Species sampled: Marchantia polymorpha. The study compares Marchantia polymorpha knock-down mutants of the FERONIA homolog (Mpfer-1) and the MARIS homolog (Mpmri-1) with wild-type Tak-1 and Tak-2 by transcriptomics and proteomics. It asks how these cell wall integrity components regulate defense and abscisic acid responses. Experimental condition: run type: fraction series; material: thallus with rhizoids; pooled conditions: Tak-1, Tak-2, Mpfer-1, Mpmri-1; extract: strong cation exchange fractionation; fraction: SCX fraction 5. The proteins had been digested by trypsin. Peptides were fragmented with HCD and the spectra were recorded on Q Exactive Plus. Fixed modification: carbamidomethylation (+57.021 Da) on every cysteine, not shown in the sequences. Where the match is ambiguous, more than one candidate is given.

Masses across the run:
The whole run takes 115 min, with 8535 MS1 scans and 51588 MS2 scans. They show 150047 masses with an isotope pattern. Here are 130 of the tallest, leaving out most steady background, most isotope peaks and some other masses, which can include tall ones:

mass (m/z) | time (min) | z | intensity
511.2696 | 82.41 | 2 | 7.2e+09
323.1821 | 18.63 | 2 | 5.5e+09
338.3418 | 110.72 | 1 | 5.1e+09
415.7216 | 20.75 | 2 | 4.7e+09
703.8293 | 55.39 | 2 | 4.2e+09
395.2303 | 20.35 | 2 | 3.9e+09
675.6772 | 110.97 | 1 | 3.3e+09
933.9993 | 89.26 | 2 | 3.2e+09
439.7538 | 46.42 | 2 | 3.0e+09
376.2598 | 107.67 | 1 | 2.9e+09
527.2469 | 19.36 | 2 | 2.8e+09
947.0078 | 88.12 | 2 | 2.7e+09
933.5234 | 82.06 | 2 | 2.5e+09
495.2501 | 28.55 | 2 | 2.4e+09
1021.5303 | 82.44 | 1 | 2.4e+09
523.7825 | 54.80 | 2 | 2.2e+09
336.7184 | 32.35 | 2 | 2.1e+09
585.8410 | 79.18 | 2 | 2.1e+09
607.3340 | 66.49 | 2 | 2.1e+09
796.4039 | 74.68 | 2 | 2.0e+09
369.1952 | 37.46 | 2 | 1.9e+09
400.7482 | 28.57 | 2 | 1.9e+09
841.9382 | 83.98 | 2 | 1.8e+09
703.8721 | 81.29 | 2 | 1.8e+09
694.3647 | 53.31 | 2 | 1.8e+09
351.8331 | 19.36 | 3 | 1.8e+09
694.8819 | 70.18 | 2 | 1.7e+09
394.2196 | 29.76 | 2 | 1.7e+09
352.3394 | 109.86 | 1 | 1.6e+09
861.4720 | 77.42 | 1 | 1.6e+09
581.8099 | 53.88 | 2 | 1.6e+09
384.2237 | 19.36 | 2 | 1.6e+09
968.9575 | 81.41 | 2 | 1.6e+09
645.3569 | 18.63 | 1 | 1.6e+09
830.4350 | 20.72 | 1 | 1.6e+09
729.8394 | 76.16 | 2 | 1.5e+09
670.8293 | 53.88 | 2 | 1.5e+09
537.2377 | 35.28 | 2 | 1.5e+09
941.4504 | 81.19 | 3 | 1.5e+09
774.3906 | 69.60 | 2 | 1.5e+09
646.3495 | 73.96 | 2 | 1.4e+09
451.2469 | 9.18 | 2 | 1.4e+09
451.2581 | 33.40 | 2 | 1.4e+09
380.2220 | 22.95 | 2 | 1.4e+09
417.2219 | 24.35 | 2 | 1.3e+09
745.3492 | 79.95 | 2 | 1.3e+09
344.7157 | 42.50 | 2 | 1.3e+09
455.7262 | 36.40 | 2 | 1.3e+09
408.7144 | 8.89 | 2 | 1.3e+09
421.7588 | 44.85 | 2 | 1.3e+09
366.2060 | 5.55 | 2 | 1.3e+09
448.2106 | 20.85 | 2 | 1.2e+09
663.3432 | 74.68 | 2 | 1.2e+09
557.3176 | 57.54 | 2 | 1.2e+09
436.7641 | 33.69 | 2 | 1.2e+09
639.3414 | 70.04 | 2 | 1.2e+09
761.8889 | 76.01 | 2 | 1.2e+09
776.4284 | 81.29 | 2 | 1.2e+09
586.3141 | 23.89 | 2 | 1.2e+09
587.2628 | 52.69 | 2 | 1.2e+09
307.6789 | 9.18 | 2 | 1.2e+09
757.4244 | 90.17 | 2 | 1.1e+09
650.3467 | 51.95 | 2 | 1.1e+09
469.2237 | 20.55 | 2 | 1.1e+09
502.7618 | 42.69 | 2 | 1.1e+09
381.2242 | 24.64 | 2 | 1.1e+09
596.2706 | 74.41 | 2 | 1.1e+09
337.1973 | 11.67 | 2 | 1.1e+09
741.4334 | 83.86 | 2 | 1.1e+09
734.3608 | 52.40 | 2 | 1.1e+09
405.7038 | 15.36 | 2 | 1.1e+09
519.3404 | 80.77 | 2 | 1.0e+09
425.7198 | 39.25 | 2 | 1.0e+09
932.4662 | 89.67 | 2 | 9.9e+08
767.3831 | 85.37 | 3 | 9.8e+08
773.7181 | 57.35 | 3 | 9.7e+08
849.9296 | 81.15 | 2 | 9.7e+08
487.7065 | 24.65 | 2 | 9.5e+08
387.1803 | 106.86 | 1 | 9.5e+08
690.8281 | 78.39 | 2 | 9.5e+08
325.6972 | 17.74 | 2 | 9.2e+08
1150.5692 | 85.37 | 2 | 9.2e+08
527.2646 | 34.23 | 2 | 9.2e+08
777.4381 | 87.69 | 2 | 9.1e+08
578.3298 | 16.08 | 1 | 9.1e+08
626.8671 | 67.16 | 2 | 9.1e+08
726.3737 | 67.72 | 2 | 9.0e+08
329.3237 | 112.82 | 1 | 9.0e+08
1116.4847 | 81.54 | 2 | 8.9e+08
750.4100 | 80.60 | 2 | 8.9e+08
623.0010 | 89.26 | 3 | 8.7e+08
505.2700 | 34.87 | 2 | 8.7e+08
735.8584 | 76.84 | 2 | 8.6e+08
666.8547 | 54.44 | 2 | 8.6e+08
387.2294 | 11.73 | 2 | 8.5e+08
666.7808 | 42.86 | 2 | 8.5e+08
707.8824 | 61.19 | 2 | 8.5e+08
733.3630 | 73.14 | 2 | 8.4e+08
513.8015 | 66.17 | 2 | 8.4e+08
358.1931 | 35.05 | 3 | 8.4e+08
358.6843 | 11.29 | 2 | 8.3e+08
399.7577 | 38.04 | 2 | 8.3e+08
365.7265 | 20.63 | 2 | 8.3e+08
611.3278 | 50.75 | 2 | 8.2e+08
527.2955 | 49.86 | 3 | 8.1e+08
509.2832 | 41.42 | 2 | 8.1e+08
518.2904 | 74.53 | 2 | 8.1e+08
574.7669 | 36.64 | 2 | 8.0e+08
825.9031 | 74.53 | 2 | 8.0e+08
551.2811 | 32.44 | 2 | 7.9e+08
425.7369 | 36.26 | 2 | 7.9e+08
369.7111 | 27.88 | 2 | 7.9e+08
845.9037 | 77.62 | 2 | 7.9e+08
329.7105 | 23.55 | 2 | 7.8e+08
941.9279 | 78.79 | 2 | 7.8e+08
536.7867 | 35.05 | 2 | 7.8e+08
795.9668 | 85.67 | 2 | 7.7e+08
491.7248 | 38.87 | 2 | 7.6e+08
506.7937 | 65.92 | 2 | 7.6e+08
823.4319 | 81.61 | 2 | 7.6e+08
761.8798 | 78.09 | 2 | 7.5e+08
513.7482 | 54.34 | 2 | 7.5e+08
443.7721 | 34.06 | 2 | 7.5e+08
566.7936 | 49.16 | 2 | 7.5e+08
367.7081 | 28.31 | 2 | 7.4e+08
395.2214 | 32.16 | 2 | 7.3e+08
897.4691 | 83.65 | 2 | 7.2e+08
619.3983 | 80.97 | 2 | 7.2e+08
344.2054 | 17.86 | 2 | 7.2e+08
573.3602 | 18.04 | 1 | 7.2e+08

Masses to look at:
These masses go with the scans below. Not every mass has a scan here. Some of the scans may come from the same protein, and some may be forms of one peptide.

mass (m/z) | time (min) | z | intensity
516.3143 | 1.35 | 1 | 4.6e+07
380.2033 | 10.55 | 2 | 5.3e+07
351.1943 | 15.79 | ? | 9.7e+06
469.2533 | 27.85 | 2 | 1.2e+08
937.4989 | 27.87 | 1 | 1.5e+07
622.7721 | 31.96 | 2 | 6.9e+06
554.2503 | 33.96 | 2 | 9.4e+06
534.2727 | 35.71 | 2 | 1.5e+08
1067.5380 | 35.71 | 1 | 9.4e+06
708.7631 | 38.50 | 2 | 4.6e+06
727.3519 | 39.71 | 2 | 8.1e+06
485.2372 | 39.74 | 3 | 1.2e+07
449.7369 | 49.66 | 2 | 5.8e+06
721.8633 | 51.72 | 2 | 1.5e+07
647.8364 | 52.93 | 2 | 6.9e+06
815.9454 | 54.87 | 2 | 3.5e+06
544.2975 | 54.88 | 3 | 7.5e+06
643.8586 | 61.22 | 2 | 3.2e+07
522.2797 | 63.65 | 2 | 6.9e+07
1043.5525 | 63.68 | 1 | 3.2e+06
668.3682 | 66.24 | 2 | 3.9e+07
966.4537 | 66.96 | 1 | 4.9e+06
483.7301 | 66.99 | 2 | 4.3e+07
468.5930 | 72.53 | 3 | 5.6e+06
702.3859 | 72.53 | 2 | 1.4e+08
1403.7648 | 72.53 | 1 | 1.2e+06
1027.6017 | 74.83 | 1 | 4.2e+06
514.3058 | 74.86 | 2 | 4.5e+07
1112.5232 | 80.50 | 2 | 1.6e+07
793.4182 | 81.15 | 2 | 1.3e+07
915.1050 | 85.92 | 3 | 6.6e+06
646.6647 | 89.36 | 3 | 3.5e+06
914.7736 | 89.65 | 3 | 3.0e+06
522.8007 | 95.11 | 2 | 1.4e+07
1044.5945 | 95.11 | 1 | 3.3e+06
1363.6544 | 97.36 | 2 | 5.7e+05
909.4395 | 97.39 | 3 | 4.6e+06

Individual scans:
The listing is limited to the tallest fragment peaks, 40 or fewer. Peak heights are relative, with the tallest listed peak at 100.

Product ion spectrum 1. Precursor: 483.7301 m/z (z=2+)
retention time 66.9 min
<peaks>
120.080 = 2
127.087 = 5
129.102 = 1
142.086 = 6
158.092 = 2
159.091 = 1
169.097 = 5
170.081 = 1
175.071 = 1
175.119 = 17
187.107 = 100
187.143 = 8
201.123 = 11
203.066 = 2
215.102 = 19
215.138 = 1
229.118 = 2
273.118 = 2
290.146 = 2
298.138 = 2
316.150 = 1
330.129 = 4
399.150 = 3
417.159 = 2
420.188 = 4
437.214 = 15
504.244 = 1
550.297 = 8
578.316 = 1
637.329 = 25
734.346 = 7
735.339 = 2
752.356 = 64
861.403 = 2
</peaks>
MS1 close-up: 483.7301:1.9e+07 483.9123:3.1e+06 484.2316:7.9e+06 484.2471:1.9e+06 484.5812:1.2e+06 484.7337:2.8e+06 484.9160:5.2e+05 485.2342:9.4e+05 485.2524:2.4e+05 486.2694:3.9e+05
Assignments:
- a2, 187.107
- y6, 752.356
- y5, 637.329
- b2, 215.102
- y1, 175.119
- y3, 437.214
- int SI, 201.123
- y4, 550.297
- y6-H2O, 734.346
- y3-NH3, 420.188
- b3, 330.129
- b4-H2O, 399.150
- int DS, 203.066
- int DSI-H2O, 298.138
- y2, 290.146
- b4, 417.159
- imm F, 120.080
- y2-NH3, 273.118
- y1-NH3, 158.092
- int DSI, 316.150
- int DS-CO, 175.071
Candidate peptides:
1) DVDSIFDR 99%
Protein: UBX domain-containing protein (AXG93_3228s1040, A0A176WHI3)

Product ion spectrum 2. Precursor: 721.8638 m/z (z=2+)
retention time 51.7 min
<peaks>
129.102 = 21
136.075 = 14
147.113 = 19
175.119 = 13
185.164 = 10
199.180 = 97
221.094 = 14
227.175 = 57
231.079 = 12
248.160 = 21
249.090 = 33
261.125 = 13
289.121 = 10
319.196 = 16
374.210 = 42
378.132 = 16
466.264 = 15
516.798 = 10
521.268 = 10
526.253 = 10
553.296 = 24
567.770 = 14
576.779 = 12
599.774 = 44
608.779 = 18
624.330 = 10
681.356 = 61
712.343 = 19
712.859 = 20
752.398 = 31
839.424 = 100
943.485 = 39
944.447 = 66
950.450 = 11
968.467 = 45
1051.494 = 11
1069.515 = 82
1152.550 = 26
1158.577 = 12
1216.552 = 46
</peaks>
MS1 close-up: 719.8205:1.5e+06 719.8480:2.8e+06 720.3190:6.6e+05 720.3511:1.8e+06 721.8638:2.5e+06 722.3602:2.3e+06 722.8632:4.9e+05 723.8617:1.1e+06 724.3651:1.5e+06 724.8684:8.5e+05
Assignments:
- y9, 839.424
- a2, 199.180
- y11, 1069.515
- y7, 681.356
- b2, 227.175
- y12, 1216.552
- y10, 968.467
- y12-H2O++, 599.774
- b3, 374.210
- int M[Oxidation]T, 249.090
- y8, 752.398
- y12-CH4SO, 1152.550
- y5, 553.296
- y1-H2O, 129.102
- y2, 248.160
- precursor-H2O++, 712.859
- y1, 147.113
- y12++, 608.779
- int M[Oxidation]TE, 378.132
- y3, 319.196
- y4, 466.264
- int M[Oxidation]T-CO, 221.094
- int IM[Oxidation], 261.125
- y12-CH4SO++, 576.779
- int M[Oxidation]T-H2O, 231.079
- y10-H2O, 950.450
- y11-H2O, 1051.494
- y11-H2O++, 526.253
- y6, 624.330
Candidate peptides:
1) LIM[Oxidation]TESAGASFATK 99%
Protein: Xyloglucan endotransglucosylase/hydrolase (AXG93_700s1030, A0A176WQ26)

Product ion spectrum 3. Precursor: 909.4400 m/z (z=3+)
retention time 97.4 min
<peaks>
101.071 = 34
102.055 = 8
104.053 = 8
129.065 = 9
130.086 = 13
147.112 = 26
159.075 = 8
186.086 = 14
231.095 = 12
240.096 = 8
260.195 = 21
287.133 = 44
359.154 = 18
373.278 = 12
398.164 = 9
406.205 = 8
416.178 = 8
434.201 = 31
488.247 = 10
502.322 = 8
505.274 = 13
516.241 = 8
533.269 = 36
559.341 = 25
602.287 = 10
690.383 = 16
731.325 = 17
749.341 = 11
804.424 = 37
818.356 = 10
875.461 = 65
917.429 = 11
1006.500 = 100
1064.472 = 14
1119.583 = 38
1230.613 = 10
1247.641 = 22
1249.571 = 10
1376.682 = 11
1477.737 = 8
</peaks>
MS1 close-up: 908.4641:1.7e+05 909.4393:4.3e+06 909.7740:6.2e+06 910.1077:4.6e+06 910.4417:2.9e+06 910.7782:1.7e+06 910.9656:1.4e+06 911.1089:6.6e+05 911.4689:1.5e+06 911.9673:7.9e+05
Assignments:
- y9, 1006.500
- y8, 875.461
- b3, 287.133
- y10, 1119.583
- y7, 804.424
- b5, 533.269
- imm Q, 101.071
- b4, 434.201
- y1, 147.112
- y5, 559.341
- y11, 1247.641
- y2, 260.195
- int QTE, 359.154
- b7-H2O, 731.325
- y6, 690.383
- int GQ, 186.086
- y1-NH3, 130.086
- a5, 505.274
- y3, 373.278
- int TE, 231.095
- b7, 749.341
- y12, 1376.682
- b9-H2O, 917.429
- y11-NH3, 1230.613
- b6-H2O, 602.287
- b12, 1249.571
- b8-H2O, 818.356
- imm E, 102.055
- b5-NH3, 516.241
- b2, 159.075
- imm M, 104.053
- a4, 406.205
- y4, 502.322
- y13, 1477.737
- int EGQT, 416.178
Candidate peptides:
1) TGQFVSESVEGQTEQIMANMGEILK 99%
Protein: Uncharacterized protein (MARPO_0108s0009, A0A2R6WCT2)

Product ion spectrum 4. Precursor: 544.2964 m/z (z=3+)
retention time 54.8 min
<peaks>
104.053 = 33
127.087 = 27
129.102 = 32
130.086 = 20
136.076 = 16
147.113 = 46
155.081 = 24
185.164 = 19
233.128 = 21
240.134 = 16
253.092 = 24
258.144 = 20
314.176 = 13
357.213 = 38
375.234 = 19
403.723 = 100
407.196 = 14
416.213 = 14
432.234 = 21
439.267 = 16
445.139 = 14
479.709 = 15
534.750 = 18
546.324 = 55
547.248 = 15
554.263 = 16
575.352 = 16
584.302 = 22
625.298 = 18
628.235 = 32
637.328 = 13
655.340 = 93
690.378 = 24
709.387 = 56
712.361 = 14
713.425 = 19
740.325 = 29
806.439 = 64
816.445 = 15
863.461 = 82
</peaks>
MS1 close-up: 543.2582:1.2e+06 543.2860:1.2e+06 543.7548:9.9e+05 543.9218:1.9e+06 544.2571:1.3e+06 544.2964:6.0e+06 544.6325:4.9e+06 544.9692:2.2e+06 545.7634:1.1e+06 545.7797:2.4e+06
Assignments:
- y7++, 403.723
- b7, 655.340
- y8, 863.461
- y7, 806.439
- y6, 709.387
- y5, 546.324
- y1, 147.113
- y1-H2O, 129.102
- int GP-CO, 127.087
- int GP, 155.081
- b6, 584.302
- y8++, 432.234
- y1-NH3, 130.086
- imm Y, 136.076
- int APA, 240.134
- int PYSQA, 547.248
- b4, 416.213
- b7-H2O, 637.328
Candidate peptides:
1) TDKAPAALGPYSQAIK 99%
Protein: Uncharacterized protein (MARPO_0108s0009, A0A2R6WCT2)
Looks chimeric with: DHPYDPSQDSILSR, charge 3, m/z 543.92; its peaks: b2 253.092, y3 375.234, y5 575.352, b5 628.235, y6 690.378

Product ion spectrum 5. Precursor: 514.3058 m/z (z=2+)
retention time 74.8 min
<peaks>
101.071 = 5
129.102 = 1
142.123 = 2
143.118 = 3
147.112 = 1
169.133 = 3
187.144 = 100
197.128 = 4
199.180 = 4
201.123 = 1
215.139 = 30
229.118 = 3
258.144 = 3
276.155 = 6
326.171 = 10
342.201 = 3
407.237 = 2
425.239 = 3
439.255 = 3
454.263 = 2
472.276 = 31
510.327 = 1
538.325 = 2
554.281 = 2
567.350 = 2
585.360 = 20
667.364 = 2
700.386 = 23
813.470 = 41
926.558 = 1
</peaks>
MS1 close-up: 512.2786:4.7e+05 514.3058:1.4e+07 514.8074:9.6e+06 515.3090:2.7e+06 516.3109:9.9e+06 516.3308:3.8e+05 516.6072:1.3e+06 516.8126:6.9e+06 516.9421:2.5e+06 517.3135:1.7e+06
Assignments:
- a2, 187.144
- y7, 813.470
- y4, 472.276
- b2, 215.139
- y6, 700.386
- y5, 585.360
- int DLP, 326.171
- y2, 276.155
- b2-H2O, 197.128
- y2-H2O, 258.144
- int ID, 229.118
- int IDLP, 439.255
- int LID, 342.201
- b4-H2O, 425.239
- y4-H2O, 454.263
- y5-H2O, 567.350
- b5-H2O, 538.325
- y7++, 407.237
- int ID-CO, 201.123
- y1, 147.112
- y8, 926.558
- y1-H2O, 129.102
Candidate peptides:
1) TLIDLPVEK 99%
Protein: Chalcone-flavonone isomerase family protein (AXG93_815s1250, A0A176W1H7)

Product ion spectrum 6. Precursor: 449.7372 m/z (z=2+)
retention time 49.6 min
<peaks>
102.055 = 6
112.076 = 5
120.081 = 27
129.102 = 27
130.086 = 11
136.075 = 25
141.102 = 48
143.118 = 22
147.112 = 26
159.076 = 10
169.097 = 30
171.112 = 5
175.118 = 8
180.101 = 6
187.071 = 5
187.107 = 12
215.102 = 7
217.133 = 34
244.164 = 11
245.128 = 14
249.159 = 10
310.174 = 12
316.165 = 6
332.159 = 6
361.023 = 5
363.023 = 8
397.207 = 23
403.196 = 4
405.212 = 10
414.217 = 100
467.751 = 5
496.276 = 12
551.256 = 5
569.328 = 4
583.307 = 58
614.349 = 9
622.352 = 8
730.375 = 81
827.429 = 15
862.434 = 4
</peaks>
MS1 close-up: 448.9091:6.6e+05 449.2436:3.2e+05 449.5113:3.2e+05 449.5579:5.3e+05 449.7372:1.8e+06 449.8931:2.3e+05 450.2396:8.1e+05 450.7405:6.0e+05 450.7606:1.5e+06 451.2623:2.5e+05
Assignments:
- y7++, 414.217
- y6, 730.375
- y5, 583.307
- a2, 141.102
- int PF-CO, 217.133
- b2, 169.097
- imm F, 120.081
- y1-H2O, 129.102
- y1, 147.112
- imm Y, 136.075
- y3, 397.207
- y7, 827.429
- int PF, 245.128
- int SV, 187.107
- y2, 310.174
- y4, 496.276
- y1-NH3, 130.086
- y7-H2O++, 405.212
- int PFS, 332.159
- b3, 316.165
- b4, 403.196
Candidate peptides:
1) APFSVSYK 99%
Protein: Xyloglucan endotransglucosylase/hydrolase (AXG93_700s1030, A0A176WQ26)

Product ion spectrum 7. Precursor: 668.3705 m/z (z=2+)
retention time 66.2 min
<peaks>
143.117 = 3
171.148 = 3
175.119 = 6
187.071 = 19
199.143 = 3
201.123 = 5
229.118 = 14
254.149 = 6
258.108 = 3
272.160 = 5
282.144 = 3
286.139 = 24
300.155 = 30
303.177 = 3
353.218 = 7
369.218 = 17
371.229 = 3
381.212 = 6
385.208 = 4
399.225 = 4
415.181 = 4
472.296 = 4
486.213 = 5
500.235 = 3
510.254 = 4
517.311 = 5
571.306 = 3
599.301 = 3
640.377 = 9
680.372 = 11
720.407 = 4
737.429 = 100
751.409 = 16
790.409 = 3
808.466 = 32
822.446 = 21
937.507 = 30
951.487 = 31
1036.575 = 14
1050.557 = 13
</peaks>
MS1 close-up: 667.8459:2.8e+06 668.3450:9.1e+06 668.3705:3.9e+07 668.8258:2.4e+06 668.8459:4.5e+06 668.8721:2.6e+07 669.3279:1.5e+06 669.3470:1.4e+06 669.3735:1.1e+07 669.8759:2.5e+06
Assignments:
- y7, 737.429
- y8, 808.466
- b3, 300.155
- y9, 937.507
- b2, 187.071
- y7++, 369.218
- y10, 1036.575
- int VE, 229.118
- y6, 640.377
- y1, 175.119
- b4-H2O, 381.212
- int SI, 201.123
- a3, 272.160
- y7-NH3, 720.407
- b4, 399.225
- b5-H2O, 510.254
- b3-H2O, 282.144
- b6, 599.301
- a6, 571.306
- a4, 371.229
Candidate peptides:
1) EGIVEAPPAPSIR 99%
Protein: UBX domain-containing protein (AXG93_3228s1040, A0A176WHI3)

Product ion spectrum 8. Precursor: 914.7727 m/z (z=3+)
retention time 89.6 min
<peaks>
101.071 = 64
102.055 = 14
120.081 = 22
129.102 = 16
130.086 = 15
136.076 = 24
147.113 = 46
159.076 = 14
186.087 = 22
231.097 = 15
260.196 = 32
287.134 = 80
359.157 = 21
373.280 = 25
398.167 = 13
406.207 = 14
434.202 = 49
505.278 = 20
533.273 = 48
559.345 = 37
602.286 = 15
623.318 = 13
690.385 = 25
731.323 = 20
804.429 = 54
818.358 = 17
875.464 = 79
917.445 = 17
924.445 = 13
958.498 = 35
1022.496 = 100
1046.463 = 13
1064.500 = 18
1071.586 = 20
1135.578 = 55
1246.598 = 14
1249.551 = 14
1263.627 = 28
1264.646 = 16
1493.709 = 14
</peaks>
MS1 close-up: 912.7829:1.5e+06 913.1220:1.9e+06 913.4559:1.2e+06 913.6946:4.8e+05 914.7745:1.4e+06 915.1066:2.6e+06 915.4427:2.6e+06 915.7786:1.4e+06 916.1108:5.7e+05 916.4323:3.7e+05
Compared with scan 3, this peptide measures about 16.00 Da heavier. The peaks in common include that scan's b5, y1, y2, y3, y5, y6, y7 and y8. Shifted by that mass: that scan's y9 to 1022.496, y10 to 1135.578.
Assignments:
- y9, 1022.496
- b3, 287.134
- y8, 875.464
- imm Q, 101.071
- y10, 1135.578
- y7, 804.429
- b4, 434.202
- b5, 533.273
- y1, 147.113
- y5, 559.345
- y9-CH4SO, 958.498
- y2, 260.196
- y6, 690.385
- y3, 373.280
- imm F, 120.081
- int GQ, 186.087
- int QTE, 359.157
- a5, 505.278
- y10-CH4SO, 1071.586
- b8-H2O, 818.358
- y1-H2O, 129.102
- y1-NH3, 130.086
- int TE, 231.097
- b6-H2O, 602.286
- imm E, 102.055
- a4, 406.207
- b2, 159.076
- y11-H2O++, 623.318
Candidate peptides:
1) TGQFVSESVEGQTEQIM[Oxidation]ANMGEILK 99%
Protein: Uncharacterized protein (MARPO_0108s0009, A0A2R6WCT2)

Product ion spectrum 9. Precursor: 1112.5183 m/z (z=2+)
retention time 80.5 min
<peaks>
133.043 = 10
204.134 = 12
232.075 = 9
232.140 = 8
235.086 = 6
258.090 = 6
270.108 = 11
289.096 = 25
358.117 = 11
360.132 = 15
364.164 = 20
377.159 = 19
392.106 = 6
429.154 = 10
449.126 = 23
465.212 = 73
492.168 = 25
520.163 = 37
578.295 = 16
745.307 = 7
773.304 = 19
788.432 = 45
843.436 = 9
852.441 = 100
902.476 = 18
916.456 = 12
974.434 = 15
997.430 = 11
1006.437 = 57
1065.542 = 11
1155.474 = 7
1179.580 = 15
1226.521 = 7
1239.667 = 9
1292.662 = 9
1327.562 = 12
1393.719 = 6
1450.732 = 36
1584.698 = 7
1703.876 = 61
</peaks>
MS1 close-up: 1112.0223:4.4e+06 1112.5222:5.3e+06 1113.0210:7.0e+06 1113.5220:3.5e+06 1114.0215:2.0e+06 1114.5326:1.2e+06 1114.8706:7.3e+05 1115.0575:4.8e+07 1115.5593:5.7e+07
Assignments:
- y16++, 852.441
- y4, 465.212
- y16, 1703.876
- y7, 788.432
- b5, 520.163
- y13, 1450.732
- a5, 492.168
- int CGA, 289.096
- b4, 449.126
- y3, 364.164
- b8, 773.304
- y8, 902.476
- y5, 578.295
- y10, 1179.580
- y2, 204.134
- y9, 1065.542
- imm C(cam), 133.043
- y11, 1292.662
- y16-H2O++, 843.436
- b2, 232.075
- a8, 745.307
- b3, 392.106
- y12, 1393.719
Candidate peptides:
1) ACCGAPGVGTLNYNPLITCGK isolated at M+1 90%

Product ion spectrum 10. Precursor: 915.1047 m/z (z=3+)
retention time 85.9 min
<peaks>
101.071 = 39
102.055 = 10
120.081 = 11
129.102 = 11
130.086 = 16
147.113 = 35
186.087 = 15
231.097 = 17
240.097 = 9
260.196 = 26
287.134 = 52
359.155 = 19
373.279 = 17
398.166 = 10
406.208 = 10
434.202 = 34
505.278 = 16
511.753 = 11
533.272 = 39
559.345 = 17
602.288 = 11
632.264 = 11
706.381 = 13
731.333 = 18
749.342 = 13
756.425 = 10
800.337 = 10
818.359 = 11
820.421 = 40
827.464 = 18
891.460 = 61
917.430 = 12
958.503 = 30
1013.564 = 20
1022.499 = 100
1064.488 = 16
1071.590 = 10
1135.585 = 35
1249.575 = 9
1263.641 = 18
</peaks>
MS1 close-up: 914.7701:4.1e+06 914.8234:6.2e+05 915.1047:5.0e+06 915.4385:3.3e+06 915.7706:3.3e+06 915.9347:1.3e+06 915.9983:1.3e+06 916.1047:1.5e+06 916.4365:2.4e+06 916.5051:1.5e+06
Assignments:
- y9, 1022.499
- y8, 891.460
- b3, 287.134
- y7, 820.421
- b5, 533.272
- imm Q, 101.071
- y10, 1135.585
- y1, 147.113
- b4, 434.202
- y9-CH4SO, 958.503
- y2, 260.196
- int QTE, 359.155
- y11, 1263.641
- b7-H2O, 731.333
- y8-CH4SO, 827.464
- y3, 373.279
- int TE, 231.097
- y5, 559.345
- y1-NH3, 130.086
- b10, 1064.488
- a5, 505.278
- int GQ, 186.087
- b7, 749.342
- y6, 706.381
- b9-H2O, 917.430
- y9++, 511.753
- b8-H2O, 818.359
- y1-H2O, 129.102
- imm F, 120.081
- b6-H2O, 602.288
- a4, 406.208
- y10-CH4SO, 1071.590
- y7-CH4SO, 756.425
- imm E, 102.055
- b12, 1249.575
Candidate peptides:
1) TGQFVSESVEGQTEQIMANM[Oxidation]GEILK isolated at M+1 99%
Protein: Uncharacterized protein (MARPO_0108s0009, A0A2R6WCT2)

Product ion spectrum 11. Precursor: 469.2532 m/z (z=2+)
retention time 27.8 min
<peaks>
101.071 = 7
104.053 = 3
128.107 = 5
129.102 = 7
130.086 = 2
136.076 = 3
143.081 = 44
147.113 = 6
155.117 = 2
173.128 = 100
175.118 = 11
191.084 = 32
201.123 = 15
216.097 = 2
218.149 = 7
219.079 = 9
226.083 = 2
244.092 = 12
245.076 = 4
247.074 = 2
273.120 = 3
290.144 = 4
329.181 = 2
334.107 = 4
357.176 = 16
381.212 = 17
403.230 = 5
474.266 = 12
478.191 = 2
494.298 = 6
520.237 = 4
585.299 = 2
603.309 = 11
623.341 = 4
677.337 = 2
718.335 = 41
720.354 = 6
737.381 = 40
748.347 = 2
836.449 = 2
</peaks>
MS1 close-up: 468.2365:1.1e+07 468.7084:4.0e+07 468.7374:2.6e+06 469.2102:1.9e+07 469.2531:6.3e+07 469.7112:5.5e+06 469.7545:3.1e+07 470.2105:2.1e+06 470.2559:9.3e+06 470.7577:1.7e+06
Assignments:
- a2, 173.128
- y6, 737.381
- y3, 381.212
- int NEI, 357.176
- b2, 201.123
- int NE, 244.092
- y1-H2O, 129.102
- y2, 218.149
- y1, 147.113
- b6, 720.354
- y4, 494.298
- y5, 623.341
- int NEIY, 520.237
- imm Y, 136.076
- y7, 836.449
- int NE-CO, 216.097
- y1-NH3, 130.086
- int NE-H2O, 226.083
Candidate peptides:
1) TVNEIYAK 99%
Protein: Uncharacterized protein (MARPO_0108s0009, A0A2R6WCT2)
Looks chimeric with: SMDEAIDR, charge 2, m/z 468.71; its peaks: y1 175.118, b2 219.079, y2 290.144, b3 334.107, y3 403.230, y4 474.266, y5 603.309, y6 718.335

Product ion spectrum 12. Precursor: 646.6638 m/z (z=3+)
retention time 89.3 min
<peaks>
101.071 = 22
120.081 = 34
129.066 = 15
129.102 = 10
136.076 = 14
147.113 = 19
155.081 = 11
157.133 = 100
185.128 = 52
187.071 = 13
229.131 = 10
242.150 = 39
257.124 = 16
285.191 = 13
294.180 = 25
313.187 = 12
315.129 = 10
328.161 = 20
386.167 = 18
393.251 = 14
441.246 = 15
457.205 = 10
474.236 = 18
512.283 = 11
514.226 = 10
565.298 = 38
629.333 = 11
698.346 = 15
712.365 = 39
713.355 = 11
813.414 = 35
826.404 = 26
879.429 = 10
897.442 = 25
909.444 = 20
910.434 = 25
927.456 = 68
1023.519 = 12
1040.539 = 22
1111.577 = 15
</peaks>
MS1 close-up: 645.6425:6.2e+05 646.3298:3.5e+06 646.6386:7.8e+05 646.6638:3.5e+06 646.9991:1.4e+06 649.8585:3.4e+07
Assignments:
- a2, 157.133
- y8, 927.456
- b2, 185.128
- y6, 712.365
- b3, 242.150
- y5, 565.298
- y7, 813.414
- imm F, 120.081
- b10, 826.404
- y2, 294.180
- y8-NH3, 910.434
- b11, 897.442
- y9, 1040.539
- imm Q, 101.071
- y8-H2O, 909.444
- y1, 147.113
- int AGEQ, 386.167
- int GAGA, 257.124
- y10, 1111.577
- b6, 441.246
- b9, 698.346
- int GA, 129.066
- y3, 393.251
- int GE, 187.071
- a4, 285.191
- y9-NH3, 1023.519
- b4, 313.187
- y13++, 713.355
- b7, 512.283
- b11-H2O, 879.429
- y1-H2O, 129.102
- int GEQ, 315.129
Candidate peptides:
1) ALGAGAAGEQALNTFGDVFK isolated at M+1 99%
Protein: Chalcone-flavonone isomerase family protein (AXG93_815s1250, A0A176W1H7)

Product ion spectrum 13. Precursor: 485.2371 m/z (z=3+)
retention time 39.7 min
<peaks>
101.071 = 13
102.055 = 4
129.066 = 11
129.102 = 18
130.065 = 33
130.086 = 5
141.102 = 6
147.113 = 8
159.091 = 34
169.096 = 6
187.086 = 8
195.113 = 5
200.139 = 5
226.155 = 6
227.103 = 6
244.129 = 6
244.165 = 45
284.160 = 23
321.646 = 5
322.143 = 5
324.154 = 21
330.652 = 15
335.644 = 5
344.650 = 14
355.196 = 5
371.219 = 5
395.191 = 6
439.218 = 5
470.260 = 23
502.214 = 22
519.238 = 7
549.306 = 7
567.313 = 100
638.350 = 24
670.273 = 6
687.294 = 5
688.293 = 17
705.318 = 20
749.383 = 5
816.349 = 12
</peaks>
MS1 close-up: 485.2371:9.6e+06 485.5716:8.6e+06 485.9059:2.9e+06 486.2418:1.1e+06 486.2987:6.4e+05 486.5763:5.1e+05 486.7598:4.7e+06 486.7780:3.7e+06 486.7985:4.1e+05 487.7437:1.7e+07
Assignments:
- y5, 567.313
- y2, 244.165
- imm W, 159.091
- y6, 638.350
- y5++, 284.160
- y4, 470.260
- b4, 502.214
- int PPE, 324.154
- y1-H2O, 129.102
- b5, 688.293
- b5++, 344.650
- imm Q, 101.071
- b6, 816.349
- b3++, 187.086
- y1, 147.113
- y5-H2O, 549.306
- y2-H2O, 226.155
- b2-NH3, 227.103
- int APPE, 395.191
- b2, 244.129
- int AP-CO, 141.102
- int AP, 169.096
- b5-H2O++, 335.644
- y7-NH3, 749.383
- int PP, 195.113
- y1-NH3, 130.086
- y3-H2O, 355.196
- imm E, 102.055
Candidate peptides:
1) KDEEWQAPPEPK 99%
Protein: UBX domain-containing protein (AXG93_3228s1040, A0A176WHI3)

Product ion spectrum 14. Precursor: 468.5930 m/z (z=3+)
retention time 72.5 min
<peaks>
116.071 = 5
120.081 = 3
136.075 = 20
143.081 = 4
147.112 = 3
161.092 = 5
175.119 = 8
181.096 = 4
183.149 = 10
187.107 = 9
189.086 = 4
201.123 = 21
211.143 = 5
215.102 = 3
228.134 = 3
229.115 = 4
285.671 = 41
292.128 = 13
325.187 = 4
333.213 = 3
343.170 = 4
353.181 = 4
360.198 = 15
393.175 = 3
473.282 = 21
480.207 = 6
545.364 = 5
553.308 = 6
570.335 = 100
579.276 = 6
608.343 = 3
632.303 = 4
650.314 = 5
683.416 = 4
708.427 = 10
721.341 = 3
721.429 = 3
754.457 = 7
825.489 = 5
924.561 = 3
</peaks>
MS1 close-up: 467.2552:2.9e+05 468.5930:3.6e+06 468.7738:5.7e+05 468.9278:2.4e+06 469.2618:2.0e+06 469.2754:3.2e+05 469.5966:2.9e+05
Assignments:
- y5, 570.335
- y5++, 285.671
- y4, 473.282
- imm Y, 136.075
- y3, 360.198
- int YQ, 292.128
- int LP-CO, 183.149
- y1, 175.119
- y7, 754.457
- y5-NH3, 553.308
- b5, 579.276
- b4, 480.207
- b6, 650.314
- y8, 825.489
- int LP, 211.143
- a2, 161.092
- int AA, 143.081
- int PLN, 325.187
- y3-NH3, 343.170
- b6-H2O, 632.303
- b2, 189.086
- y6, 683.416
- int QV, 228.134
- y9, 924.561
- y11++, 608.343
- int TYQ, 393.175
Candidate peptides:
1) STYQVAALPLNAR 99%
Protein: Uncharacterized protein (MARPO_0108s0009, A0A2R6WCT2)

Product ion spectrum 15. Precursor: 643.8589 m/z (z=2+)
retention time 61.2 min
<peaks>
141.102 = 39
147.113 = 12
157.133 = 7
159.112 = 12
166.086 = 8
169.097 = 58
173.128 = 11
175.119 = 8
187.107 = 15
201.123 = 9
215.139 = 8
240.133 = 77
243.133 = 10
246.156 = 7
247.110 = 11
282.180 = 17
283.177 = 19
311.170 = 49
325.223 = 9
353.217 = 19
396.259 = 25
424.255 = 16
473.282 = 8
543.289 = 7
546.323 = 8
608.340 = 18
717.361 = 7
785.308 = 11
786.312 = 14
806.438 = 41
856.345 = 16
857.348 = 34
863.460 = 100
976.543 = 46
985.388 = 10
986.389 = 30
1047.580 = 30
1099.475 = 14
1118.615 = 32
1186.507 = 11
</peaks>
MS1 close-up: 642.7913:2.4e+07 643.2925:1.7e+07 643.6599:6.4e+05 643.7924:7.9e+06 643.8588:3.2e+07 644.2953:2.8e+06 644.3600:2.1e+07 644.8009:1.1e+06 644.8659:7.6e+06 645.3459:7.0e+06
Against scan 4, this peptide measures about 344.16 Da lighter. Recurring here: that scan's y1, y5, y7 and y8. Shifted by that mass: scan 4's b6 to 240.133 (b3 here), b7 to 311.170 (b4 here).
Assignments:
- y8, 863.460
- b3, 240.133
- b2, 169.097
- b4, 311.170
- y9, 976.543
- y7, 806.438
- a2, 141.102
- y11, 1118.615
- y10, 1047.580
- a5, 396.259
- int PAAL, 353.217
- a4, 283.177
- y12++, 608.340
- b5, 424.255
- y1, 147.113
- y5, 546.323
Candidate peptides:
1) APAALGPYSQAIK 99%
Protein: Uncharacterized protein (MARPO_0108s0009, A0A2R6WCT2)

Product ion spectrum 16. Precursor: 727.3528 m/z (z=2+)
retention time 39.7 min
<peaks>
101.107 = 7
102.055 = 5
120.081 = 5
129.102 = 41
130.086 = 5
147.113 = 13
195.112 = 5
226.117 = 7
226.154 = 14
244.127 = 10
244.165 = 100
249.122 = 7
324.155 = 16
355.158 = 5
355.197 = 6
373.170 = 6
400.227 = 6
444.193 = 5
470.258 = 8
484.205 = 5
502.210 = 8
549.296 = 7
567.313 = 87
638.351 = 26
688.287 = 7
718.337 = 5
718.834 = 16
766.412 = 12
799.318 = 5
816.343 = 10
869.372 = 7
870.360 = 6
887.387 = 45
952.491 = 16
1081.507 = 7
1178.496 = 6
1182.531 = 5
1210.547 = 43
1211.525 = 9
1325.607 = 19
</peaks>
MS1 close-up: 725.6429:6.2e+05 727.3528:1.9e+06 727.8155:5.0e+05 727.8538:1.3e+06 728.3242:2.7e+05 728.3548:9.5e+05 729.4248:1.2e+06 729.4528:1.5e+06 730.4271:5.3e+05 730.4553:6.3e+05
Same neutral mass as scan 13, at another charge and at about the same time. Recurring here: that scan's b4, b5, b6, y1, y2, y4, y5 and y6.
Assignments:
- y2, 244.165
- y5, 567.313
- b7, 887.387
- b10, 1210.547
- y1-H2O, 129.102
- y6, 638.351
- y11, 1325.607
- int PPE, 324.155
- precursor-NH3++, 718.834
- y8, 952.491
- y2-H2O, 226.154
- y1, 147.113
- y7, 766.412
- b6, 816.343
- b2, 244.127
- y4, 470.258
- b4, 502.210
- y5-H2O, 549.296
- a1, 101.107
- b5, 688.287
- b9, 1081.507
- b2-H2O, 226.117
- b7-H2O, 869.372
- b7-NH3, 870.360
- b3, 373.170
- y3-H2O, 355.197
- b6-NH3, 799.318
- b3-H2O, 355.158
- b7++, 444.193
- imm E, 102.055
- int PP, 195.112
- b4-H2O, 484.205
- precursor-H2O++, 718.337
- y1-NH3, 130.086
Candidate peptides:
1) KDEEWQAPPEPK 99%
Protein: UBX domain-containing protein (AXG93_3228s1040, A0A176WHI3)

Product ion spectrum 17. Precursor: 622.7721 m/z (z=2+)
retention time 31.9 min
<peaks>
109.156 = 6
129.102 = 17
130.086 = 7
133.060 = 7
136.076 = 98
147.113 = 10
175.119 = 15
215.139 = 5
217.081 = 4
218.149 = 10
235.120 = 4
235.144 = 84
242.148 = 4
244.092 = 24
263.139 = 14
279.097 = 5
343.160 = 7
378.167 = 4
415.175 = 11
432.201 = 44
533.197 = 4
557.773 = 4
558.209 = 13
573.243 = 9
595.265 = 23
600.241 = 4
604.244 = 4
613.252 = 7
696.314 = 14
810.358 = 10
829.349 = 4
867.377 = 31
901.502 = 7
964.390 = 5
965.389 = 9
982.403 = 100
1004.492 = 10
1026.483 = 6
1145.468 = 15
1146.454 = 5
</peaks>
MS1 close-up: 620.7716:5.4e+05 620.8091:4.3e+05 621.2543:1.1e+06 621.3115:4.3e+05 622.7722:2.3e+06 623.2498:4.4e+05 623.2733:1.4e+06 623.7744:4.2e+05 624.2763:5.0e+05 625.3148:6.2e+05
Assignments:
- y8, 982.403
- imm Y, 136.076
- a2, 235.144
- y3, 432.201
- y7, 867.377
- y4, 595.265
- y9, 1145.468
- y1, 175.119
- b2, 263.139
- y5, 696.314
- y3-NH3, 415.175
- y6, 810.358
- y8-NH3, 965.389
- y9++, 573.243
- int YN[Deamidated], 279.097
- y8-H2O, 964.390
- b3, 378.167
Candidate peptides:
1) VYN[Deamidated]GNTYPCR 99%
Protein: Xyloglucan endotransglucosylase/hydrolase (AXG93_700s1030, A0A176WQ26)

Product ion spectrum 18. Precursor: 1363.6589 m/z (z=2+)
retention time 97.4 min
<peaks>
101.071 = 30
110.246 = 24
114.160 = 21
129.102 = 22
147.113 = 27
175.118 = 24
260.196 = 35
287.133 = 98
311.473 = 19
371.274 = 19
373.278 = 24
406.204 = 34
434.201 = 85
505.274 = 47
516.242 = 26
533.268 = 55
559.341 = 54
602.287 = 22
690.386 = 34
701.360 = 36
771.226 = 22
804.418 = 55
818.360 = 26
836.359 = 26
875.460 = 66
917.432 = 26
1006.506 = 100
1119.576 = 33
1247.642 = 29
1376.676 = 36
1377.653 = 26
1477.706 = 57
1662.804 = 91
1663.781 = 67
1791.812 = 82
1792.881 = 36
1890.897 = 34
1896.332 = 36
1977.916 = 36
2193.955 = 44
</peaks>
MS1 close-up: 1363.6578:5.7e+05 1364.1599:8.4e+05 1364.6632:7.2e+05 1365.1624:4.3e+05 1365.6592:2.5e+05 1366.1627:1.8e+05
The same neutral mass as scan 3, in a different charge state and at about the same time. Recurring here: that scan's y5, y6, y7, y8, y9, y10, y11 and y12.
Assignments:
- y9, 1006.506
- b3, 287.133
- y15, 1662.804
- b4, 434.201
- y8, 875.460
- y7, 804.418
- b5, 533.268
- y5, 559.341
- a5, 505.274
- y12, 1376.676
- y2, 260.196
- a4, 406.204
- y6, 690.386
- y17, 1890.897
- y10, 1119.576
- imm Q, 101.071
- y11, 1247.642
- y1, 147.113
- b8-H2O, 818.360
- b5-NH3, 516.242
- b9-H2O, 917.432
- y3, 373.278
- y1-H2O, 129.102
- b6-H2O, 602.287
Candidate peptides:
1) TGQFVSESVEGQTEQIMANMGEILK 99%
Protein: Uncharacterized protein (MARPO_0108s0009, A0A2R6WCT2)

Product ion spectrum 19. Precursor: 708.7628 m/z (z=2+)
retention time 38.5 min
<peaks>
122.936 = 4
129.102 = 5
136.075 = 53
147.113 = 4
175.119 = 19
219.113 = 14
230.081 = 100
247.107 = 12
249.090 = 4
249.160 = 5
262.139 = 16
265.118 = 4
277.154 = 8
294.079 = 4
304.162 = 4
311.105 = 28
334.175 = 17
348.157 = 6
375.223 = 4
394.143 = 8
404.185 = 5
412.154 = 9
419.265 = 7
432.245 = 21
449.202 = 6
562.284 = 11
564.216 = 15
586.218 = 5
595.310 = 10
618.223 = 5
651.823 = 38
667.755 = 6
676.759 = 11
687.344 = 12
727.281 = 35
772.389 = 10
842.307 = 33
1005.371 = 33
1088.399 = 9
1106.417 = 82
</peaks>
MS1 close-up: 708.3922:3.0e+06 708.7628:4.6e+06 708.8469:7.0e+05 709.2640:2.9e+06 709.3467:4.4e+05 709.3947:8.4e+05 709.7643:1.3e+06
Assignments:
- y8, 1106.417
- imm Y, 136.075
- y5, 727.281
- y6, 842.307
- y7, 1005.371
- b2, 311.105
- y1, 175.119
- y4, 564.216
- b2-CH4SO, 247.107
- precursor-CH4SO++, 676.759
- b3, 412.154
- y8-H2O, 1088.399
- b3-H2O, 394.143
- b3-CH4SO, 348.157
- y3, 404.185
- y9-H2O++, 618.223
- int M[Oxidation]T, 249.090
- int TY, 265.118
Candidate peptides:
1) YM[Oxidation]TYDYCNDR 99%
Protein: Xyloglucan endotransglucosylase/hydrolase (AXG93_700s1030, A0A176WQ26)

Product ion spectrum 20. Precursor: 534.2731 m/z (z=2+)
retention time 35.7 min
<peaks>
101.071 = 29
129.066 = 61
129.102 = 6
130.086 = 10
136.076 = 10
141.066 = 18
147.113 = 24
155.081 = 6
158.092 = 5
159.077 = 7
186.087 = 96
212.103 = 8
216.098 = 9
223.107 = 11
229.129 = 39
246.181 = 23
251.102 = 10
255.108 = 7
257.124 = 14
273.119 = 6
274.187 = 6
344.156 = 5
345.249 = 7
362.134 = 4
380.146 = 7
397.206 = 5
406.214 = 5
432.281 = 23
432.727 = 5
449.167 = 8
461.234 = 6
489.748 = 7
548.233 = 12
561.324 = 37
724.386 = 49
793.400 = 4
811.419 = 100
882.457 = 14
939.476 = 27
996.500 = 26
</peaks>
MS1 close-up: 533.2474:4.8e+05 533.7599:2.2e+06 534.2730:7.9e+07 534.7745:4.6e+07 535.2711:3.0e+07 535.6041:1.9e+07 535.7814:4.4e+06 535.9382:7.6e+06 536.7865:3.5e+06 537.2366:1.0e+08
Assignments:
- y7, 811.419
- b3, 186.087
- b2, 129.066
- y6, 724.386
- a4, 229.129
- y5, 561.324
- a2, 101.071
- y9, 939.476
- y10, 996.500
- y1, 147.113
- y4, 432.281
- y2, 246.181
- int AS-H2O, 141.066
- b4, 257.124
- y8, 882.457
- int SY-CO, 223.107
- y1-NH3, 130.086
- imm Y, 136.076
- int SY, 251.102
- int GAS, 216.098
- int AS, 159.077
- int SYE, 380.146
- y10-H2O++, 489.748
- y3, 345.249
- y1-H2O, 129.102
- int GGAS, 273.119
- y9-H2O++, 461.234
- a3, 158.092
- y7-H2O++, 397.206
- y8-H2O++, 432.727
- y7++, 406.214
- b5, 344.156
- int SYE-H2O, 362.134
Candidate peptides:
1) AGGASYESVVK 99%
Protein: Uncharacterized protein (MARPO_0108s0009, A0A2R6WCT2)

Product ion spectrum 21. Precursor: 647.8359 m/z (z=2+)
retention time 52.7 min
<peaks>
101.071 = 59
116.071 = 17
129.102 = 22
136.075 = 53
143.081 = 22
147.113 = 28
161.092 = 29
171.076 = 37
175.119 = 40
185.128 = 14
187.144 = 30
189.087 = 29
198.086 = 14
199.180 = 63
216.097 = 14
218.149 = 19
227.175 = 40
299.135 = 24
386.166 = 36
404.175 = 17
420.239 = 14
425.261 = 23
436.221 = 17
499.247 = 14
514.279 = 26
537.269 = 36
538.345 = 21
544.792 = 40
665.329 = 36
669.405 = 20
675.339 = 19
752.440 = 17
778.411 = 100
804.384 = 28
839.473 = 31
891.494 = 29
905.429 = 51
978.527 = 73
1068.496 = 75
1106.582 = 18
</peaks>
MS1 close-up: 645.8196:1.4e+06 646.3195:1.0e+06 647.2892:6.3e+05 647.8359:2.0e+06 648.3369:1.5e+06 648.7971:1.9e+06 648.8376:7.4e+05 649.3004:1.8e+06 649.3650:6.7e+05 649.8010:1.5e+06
Assignments:
- y7, 778.411
- y9, 978.527
- int IL-CO, 199.180
- imm Q, 101.071
- y10-H2O++, 544.792
- int IL, 227.175
- b2-H2O, 171.076
- y6, 665.329
- b4-H2O, 386.166
- y5, 537.269
- y8, 891.494
- b2, 189.087
- a2, 161.092
- y1, 147.113
- b3-H2O, 299.135
- y1-H2O, 129.102
- y2, 218.149
- y10, 1106.582
- b4, 404.175
- y4, 436.221
- b5-H2O, 499.247
- int QS-H2O, 198.086
- int QS, 216.097
Candidate peptides:
1) STQSILQTSMAK 99%
Protein: Uncharacterized protein (MARPO_0108s0009, A0A2R6WCT2)

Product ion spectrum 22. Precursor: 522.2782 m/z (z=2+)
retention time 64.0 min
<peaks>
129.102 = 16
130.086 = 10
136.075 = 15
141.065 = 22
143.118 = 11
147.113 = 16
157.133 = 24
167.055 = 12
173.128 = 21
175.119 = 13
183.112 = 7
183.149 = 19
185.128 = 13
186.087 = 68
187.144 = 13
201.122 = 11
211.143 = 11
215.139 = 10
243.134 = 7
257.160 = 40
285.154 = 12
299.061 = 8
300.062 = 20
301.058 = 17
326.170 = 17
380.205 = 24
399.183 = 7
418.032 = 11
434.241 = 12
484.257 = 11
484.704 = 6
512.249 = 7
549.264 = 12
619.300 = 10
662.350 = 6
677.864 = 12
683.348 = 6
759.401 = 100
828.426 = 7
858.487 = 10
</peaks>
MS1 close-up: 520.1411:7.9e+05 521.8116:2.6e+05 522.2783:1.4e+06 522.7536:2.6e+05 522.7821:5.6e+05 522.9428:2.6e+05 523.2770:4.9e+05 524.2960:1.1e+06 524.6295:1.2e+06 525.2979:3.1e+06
Assignments:
- y6, 759.401
- b3, 186.087
- a4, 257.160
- y6++, 380.205
- int PID, 326.170
- y1-H2O, 129.102
- y1, 147.113
- y4, 549.264
- b4, 285.154
- y3, 434.241
- y1-NH3, 130.086
- int PIDW, 512.249
- y5, 662.350
Candidate peptides:
1) GGAVPIDWTK 99%
Protein: Xyloglucan endotransglucosylase/hydrolase (AXG93_700s1030, A0A176WQ26)

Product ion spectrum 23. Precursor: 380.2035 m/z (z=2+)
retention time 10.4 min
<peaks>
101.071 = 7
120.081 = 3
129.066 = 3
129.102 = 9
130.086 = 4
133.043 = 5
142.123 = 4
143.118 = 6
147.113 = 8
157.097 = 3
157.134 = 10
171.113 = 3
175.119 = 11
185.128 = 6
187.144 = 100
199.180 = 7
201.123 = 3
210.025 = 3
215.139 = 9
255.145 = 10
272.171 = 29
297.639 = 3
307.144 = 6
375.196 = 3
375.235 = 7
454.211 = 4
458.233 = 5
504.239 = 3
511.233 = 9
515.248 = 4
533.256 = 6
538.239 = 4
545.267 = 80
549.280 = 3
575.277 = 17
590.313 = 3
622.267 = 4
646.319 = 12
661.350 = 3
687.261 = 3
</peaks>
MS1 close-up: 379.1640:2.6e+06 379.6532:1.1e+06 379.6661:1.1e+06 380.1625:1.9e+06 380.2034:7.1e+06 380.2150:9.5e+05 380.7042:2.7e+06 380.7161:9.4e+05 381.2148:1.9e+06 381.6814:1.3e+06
Assignments:
- a2, 187.144
- y5, 545.267
- y2, 272.171
- y1, 175.119
- y2-NH3, 255.145
- b2, 215.139
- y4, 458.233
- int IS, 201.123
Candidate peptides:
1) TISGEPR 40%
2) other 60%
Protein: UBX domain-containing protein (AXG93_3228s1040, A0A176WHI3), if the peptide is right

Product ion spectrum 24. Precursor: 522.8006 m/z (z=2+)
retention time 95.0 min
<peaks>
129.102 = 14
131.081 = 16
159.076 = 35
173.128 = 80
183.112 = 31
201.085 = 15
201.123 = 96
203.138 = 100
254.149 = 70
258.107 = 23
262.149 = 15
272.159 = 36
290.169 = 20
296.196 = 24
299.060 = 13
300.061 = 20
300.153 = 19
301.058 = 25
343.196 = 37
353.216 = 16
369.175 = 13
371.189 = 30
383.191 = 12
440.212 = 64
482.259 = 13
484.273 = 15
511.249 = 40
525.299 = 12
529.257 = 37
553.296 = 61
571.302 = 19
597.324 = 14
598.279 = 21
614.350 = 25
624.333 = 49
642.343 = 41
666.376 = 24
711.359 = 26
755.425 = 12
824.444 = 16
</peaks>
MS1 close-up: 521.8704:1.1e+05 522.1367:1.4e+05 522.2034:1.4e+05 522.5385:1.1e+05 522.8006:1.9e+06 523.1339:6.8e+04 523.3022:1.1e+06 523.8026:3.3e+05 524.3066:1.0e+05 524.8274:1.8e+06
Assignments:
- y2, 203.138
- int SI, 201.123
- int SI-CO, 173.128
- b3-H2O, 254.149
- b7-H2O, 624.333
- b7, 642.343
- b6-H2O, 511.249
- b4, 343.196
- b6, 529.257
- b3, 272.159
- b2, 159.076
- int SI-H2O, 183.112
- int IAEG, 371.189
- a7, 614.350
- int AEG, 258.107
- y3, 290.169
- int EGI, 300.153
- a2, 131.081
- b9-H2O, 824.444
- int AE, 201.085
- b8, 755.425
Candidate peptides:
1) ASIAEGILSLA 99%
Protein: Chalcone-flavonone isomerase family protein (AXG93_815s1250, A0A176W1H7)

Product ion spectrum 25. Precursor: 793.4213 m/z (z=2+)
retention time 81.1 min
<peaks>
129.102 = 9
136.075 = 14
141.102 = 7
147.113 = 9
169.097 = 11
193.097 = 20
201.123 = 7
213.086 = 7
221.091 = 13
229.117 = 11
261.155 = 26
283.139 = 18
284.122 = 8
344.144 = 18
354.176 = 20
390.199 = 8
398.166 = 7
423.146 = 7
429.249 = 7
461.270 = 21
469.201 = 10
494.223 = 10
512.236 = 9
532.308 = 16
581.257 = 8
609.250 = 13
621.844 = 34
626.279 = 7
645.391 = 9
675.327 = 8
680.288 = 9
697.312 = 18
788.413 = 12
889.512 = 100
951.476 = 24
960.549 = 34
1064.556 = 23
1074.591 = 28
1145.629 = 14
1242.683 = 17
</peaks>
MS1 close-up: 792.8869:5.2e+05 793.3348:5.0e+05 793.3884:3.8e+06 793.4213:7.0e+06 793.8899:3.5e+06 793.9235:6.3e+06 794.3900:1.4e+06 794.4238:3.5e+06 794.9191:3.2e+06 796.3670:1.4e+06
Assignments:
- y8, 889.512
- y12++, 621.844
- y9, 960.549
- y10, 1074.591
- y2, 261.155
- y4, 461.270
- int PANA, 354.176
- b3, 344.144
- int PAN, 283.139
- b7, 697.312
- y12, 1242.683
- y5, 532.308
- y11, 1145.629
- b6-NH3, 609.250
- int PA, 169.097
- b2, 229.117
- b5-H2O, 494.223
- y1-H2O, 129.102
- b7-NH3, 680.288
- y6, 645.391
- b5, 512.236
- y1, 147.113
- int DPA, 284.122
- int PA-CO, 141.102
- a2, 201.123
- int DP, 213.086
- b6, 626.279
- int APFL, 429.249
- int DPAN, 398.166
Candidate peptides:
1) LDDPANAPFLASINK 90%
Protein: UBX domain-containing protein (AXG93_3228s1040, A0A176WHI3)

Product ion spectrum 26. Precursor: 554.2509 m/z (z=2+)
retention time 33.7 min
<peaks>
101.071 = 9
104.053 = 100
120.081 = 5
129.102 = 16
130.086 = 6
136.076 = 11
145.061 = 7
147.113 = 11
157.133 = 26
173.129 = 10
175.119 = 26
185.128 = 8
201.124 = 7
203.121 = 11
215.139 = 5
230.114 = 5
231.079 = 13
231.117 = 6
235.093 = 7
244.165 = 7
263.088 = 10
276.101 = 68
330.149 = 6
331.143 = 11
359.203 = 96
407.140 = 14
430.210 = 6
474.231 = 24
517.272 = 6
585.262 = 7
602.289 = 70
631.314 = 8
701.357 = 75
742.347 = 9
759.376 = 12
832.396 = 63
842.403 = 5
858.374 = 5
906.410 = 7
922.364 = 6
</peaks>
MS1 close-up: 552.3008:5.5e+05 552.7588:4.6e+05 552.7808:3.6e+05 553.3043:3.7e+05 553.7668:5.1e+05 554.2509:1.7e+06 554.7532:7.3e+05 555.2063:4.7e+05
Assignments:
- imm M, 104.053
- y3, 359.203
- y6, 701.357
- y5, 602.289
- b3, 276.101
- y7, 832.396
- y1, 175.119
- y4, 474.231
- b4, 407.140
- int MV-CO, 203.121
- int MM, 263.088
- imm Q, 101.071
- y5-NH3, 585.262
- b2, 145.061
- int MM-CO, 235.093
- int MV, 231.117
Candidate peptides:
1) SGMMVQDPSR 99%
Protein: UBX domain-containing protein (AXG93_3228s1040, A0A176WHI3)
Looks chimeric with: VTM[Oxidation]QNLNDR, charge 2, m/z 553.77; its peaks: b2 201.124, y4 517.272, y5 631.314, y6 759.376, y7 906.410

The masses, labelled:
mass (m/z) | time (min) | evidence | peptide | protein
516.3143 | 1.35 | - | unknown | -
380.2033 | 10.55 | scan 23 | TISGEPR (only a guess) | UBX domain-containing protein (A0A176WHI3), if the peptide is right
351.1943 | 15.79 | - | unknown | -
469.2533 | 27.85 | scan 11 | TVNEIYAK | Uncharacterized protein (A0A2R6WCT2)
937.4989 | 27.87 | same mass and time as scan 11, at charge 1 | TVNEIYAK | Uncharacterized protein (A0A2R6WCT2)
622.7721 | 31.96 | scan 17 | VYN[Deamidated]GNTYPCR | Xyloglucan endotransglucosylase/hydrolase (A0A176WQ26)
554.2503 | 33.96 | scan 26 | SGMMVQDPSR | UBX domain-containing protein (A0A176WHI3)
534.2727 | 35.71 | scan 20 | AGGASYESVVK | Uncharacterized protein (A0A2R6WCT2)
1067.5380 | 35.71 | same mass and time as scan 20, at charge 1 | AGGASYESVVK | Uncharacterized protein (A0A2R6WCT2)
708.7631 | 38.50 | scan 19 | YM[Oxidation]TYDYCNDR | Xyloglucan endotransglucosylase/hydrolase (A0A176WQ26)
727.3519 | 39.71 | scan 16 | KDEEWQAPPEPK | UBX domain-containing protein (A0A176WHI3)
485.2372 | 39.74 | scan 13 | KDEEWQAPPEPK | UBX domain-containing protein (A0A176WHI3)
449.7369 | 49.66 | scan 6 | APFSVSYK | Xyloglucan endotransglucosylase/hydrolase (A0A176WQ26)
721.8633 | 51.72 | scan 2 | LIM[Oxidation]TESAGASFATK | Xyloglucan endotransglucosylase/hydrolase (A0A176WQ26)
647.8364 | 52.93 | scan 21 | STQSILQTSMAK | Uncharacterized protein (A0A2R6WCT2)
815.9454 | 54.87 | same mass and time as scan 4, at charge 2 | TDKAPAALGPYSQAIK | Uncharacterized protein (A0A2R6WCT2)
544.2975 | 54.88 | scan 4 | TDKAPAALGPYSQAIK | Uncharacterized protein (A0A2R6WCT2)
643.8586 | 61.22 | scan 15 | APAALGPYSQAIK | Uncharacterized protein (A0A2R6WCT2)
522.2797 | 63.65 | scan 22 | GGAVPIDWTK | Xyloglucan endotransglucosylase/hydrolase (A0A176WQ26)
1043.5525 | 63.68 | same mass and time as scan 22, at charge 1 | GGAVPIDWTK | Xyloglucan endotransglucosylase/hydrolase (A0A176WQ26)
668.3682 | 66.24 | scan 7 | EGIVEAPPAPSIR | UBX domain-containing protein (A0A176WHI3)
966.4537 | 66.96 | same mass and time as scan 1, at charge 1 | DVDSIFDR | UBX domain-containing protein (A0A176WHI3)
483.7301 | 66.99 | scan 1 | DVDSIFDR | UBX domain-containing protein (A0A176WHI3)
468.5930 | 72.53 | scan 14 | STYQVAALPLNAR | Uncharacterized protein (A0A2R6WCT2)
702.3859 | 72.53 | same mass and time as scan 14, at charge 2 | STYQVAALPLNAR | Uncharacterized protein (A0A2R6WCT2)
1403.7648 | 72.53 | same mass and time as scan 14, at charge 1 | STYQVAALPLNAR | Uncharacterized protein (A0A2R6WCT2)
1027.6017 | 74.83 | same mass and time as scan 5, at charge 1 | TLIDLPVEK | Chalcone-flavonone isomerase family protein (A0A176W1H7)
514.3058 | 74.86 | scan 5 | TLIDLPVEK | Chalcone-flavonone isomerase family protein (A0A176W1H7)
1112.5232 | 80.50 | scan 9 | ACCGAPGVGTLNYNPLITCGK isolated at M+1 | -
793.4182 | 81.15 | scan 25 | LDDPANAPFLASINK | UBX domain-containing protein (A0A176WHI3)
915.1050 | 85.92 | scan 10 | TGQFVSESVEGQTEQIMANM[Oxidation]GEILK isolated at M+1 | Uncharacterized protein (A0A2R6WCT2)
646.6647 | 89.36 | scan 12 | ALGAGAAGEQALNTFGDVFK isolated at M+1 | Chalcone-flavonone isomerase family protein (A0A176W1H7)
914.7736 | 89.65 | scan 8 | TGQFVSESVEGQTEQIM[Oxidation]ANMGEILK | Uncharacterized protein (A0A2R6WCT2)
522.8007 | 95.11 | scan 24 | ASIAEGILSLA | Chalcone-flavonone isomerase family protein (A0A176W1H7)
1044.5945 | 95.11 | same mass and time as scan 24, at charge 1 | ASIAEGILSLA | Chalcone-flavonone isomerase family protein (A0A176W1H7)
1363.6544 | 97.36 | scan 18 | TGQFVSESVEGQTEQIMANMGEILK | Uncharacterized protein (A0A2R6WCT2)
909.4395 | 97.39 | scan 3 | TGQFVSESVEGQTEQIMANMGEILK | Uncharacterized protein (A0A2R6WCT2)

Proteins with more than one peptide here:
- Scans 1, 7, 13, 16, 25 and 26: 5 peptides of UBX domain-containing protein (AXG93_3228s1040, A0A176WHI3). These scans cover residues 224-233, 237-244, 252-264, 317-331 and 354-365 of its 502 residues. Scan 23 may belong here too.
- Scans 2, 6, 17, 19 and 22: 5 peptides of Xyloglucan endotransglucosylase/hydrolase (AXG93_700s1030, A0A176WQ26). These scans cover residues 47-60, 193-210, 219-228 and 259-268 of its 287 residues.
- Scans 3, 4, 8, 10, 11, 14, 15, 18, 20 and 21: 7 peptides of Uncharacterized protein (MARPO_0108s0009, A0A2R6WCT2). These scans cover residues 53-64, 69-84, 101-136, 149-156 and 166-178 of its 193 residues.
- Scans 5, 12 and 24: 3 peptides of Chalcone-flavonone isomerase family protein (AXG93_815s1250, A0A176W1H7). These scans cover residues 172-180, 209-228 and 291-301 of its 301 residues.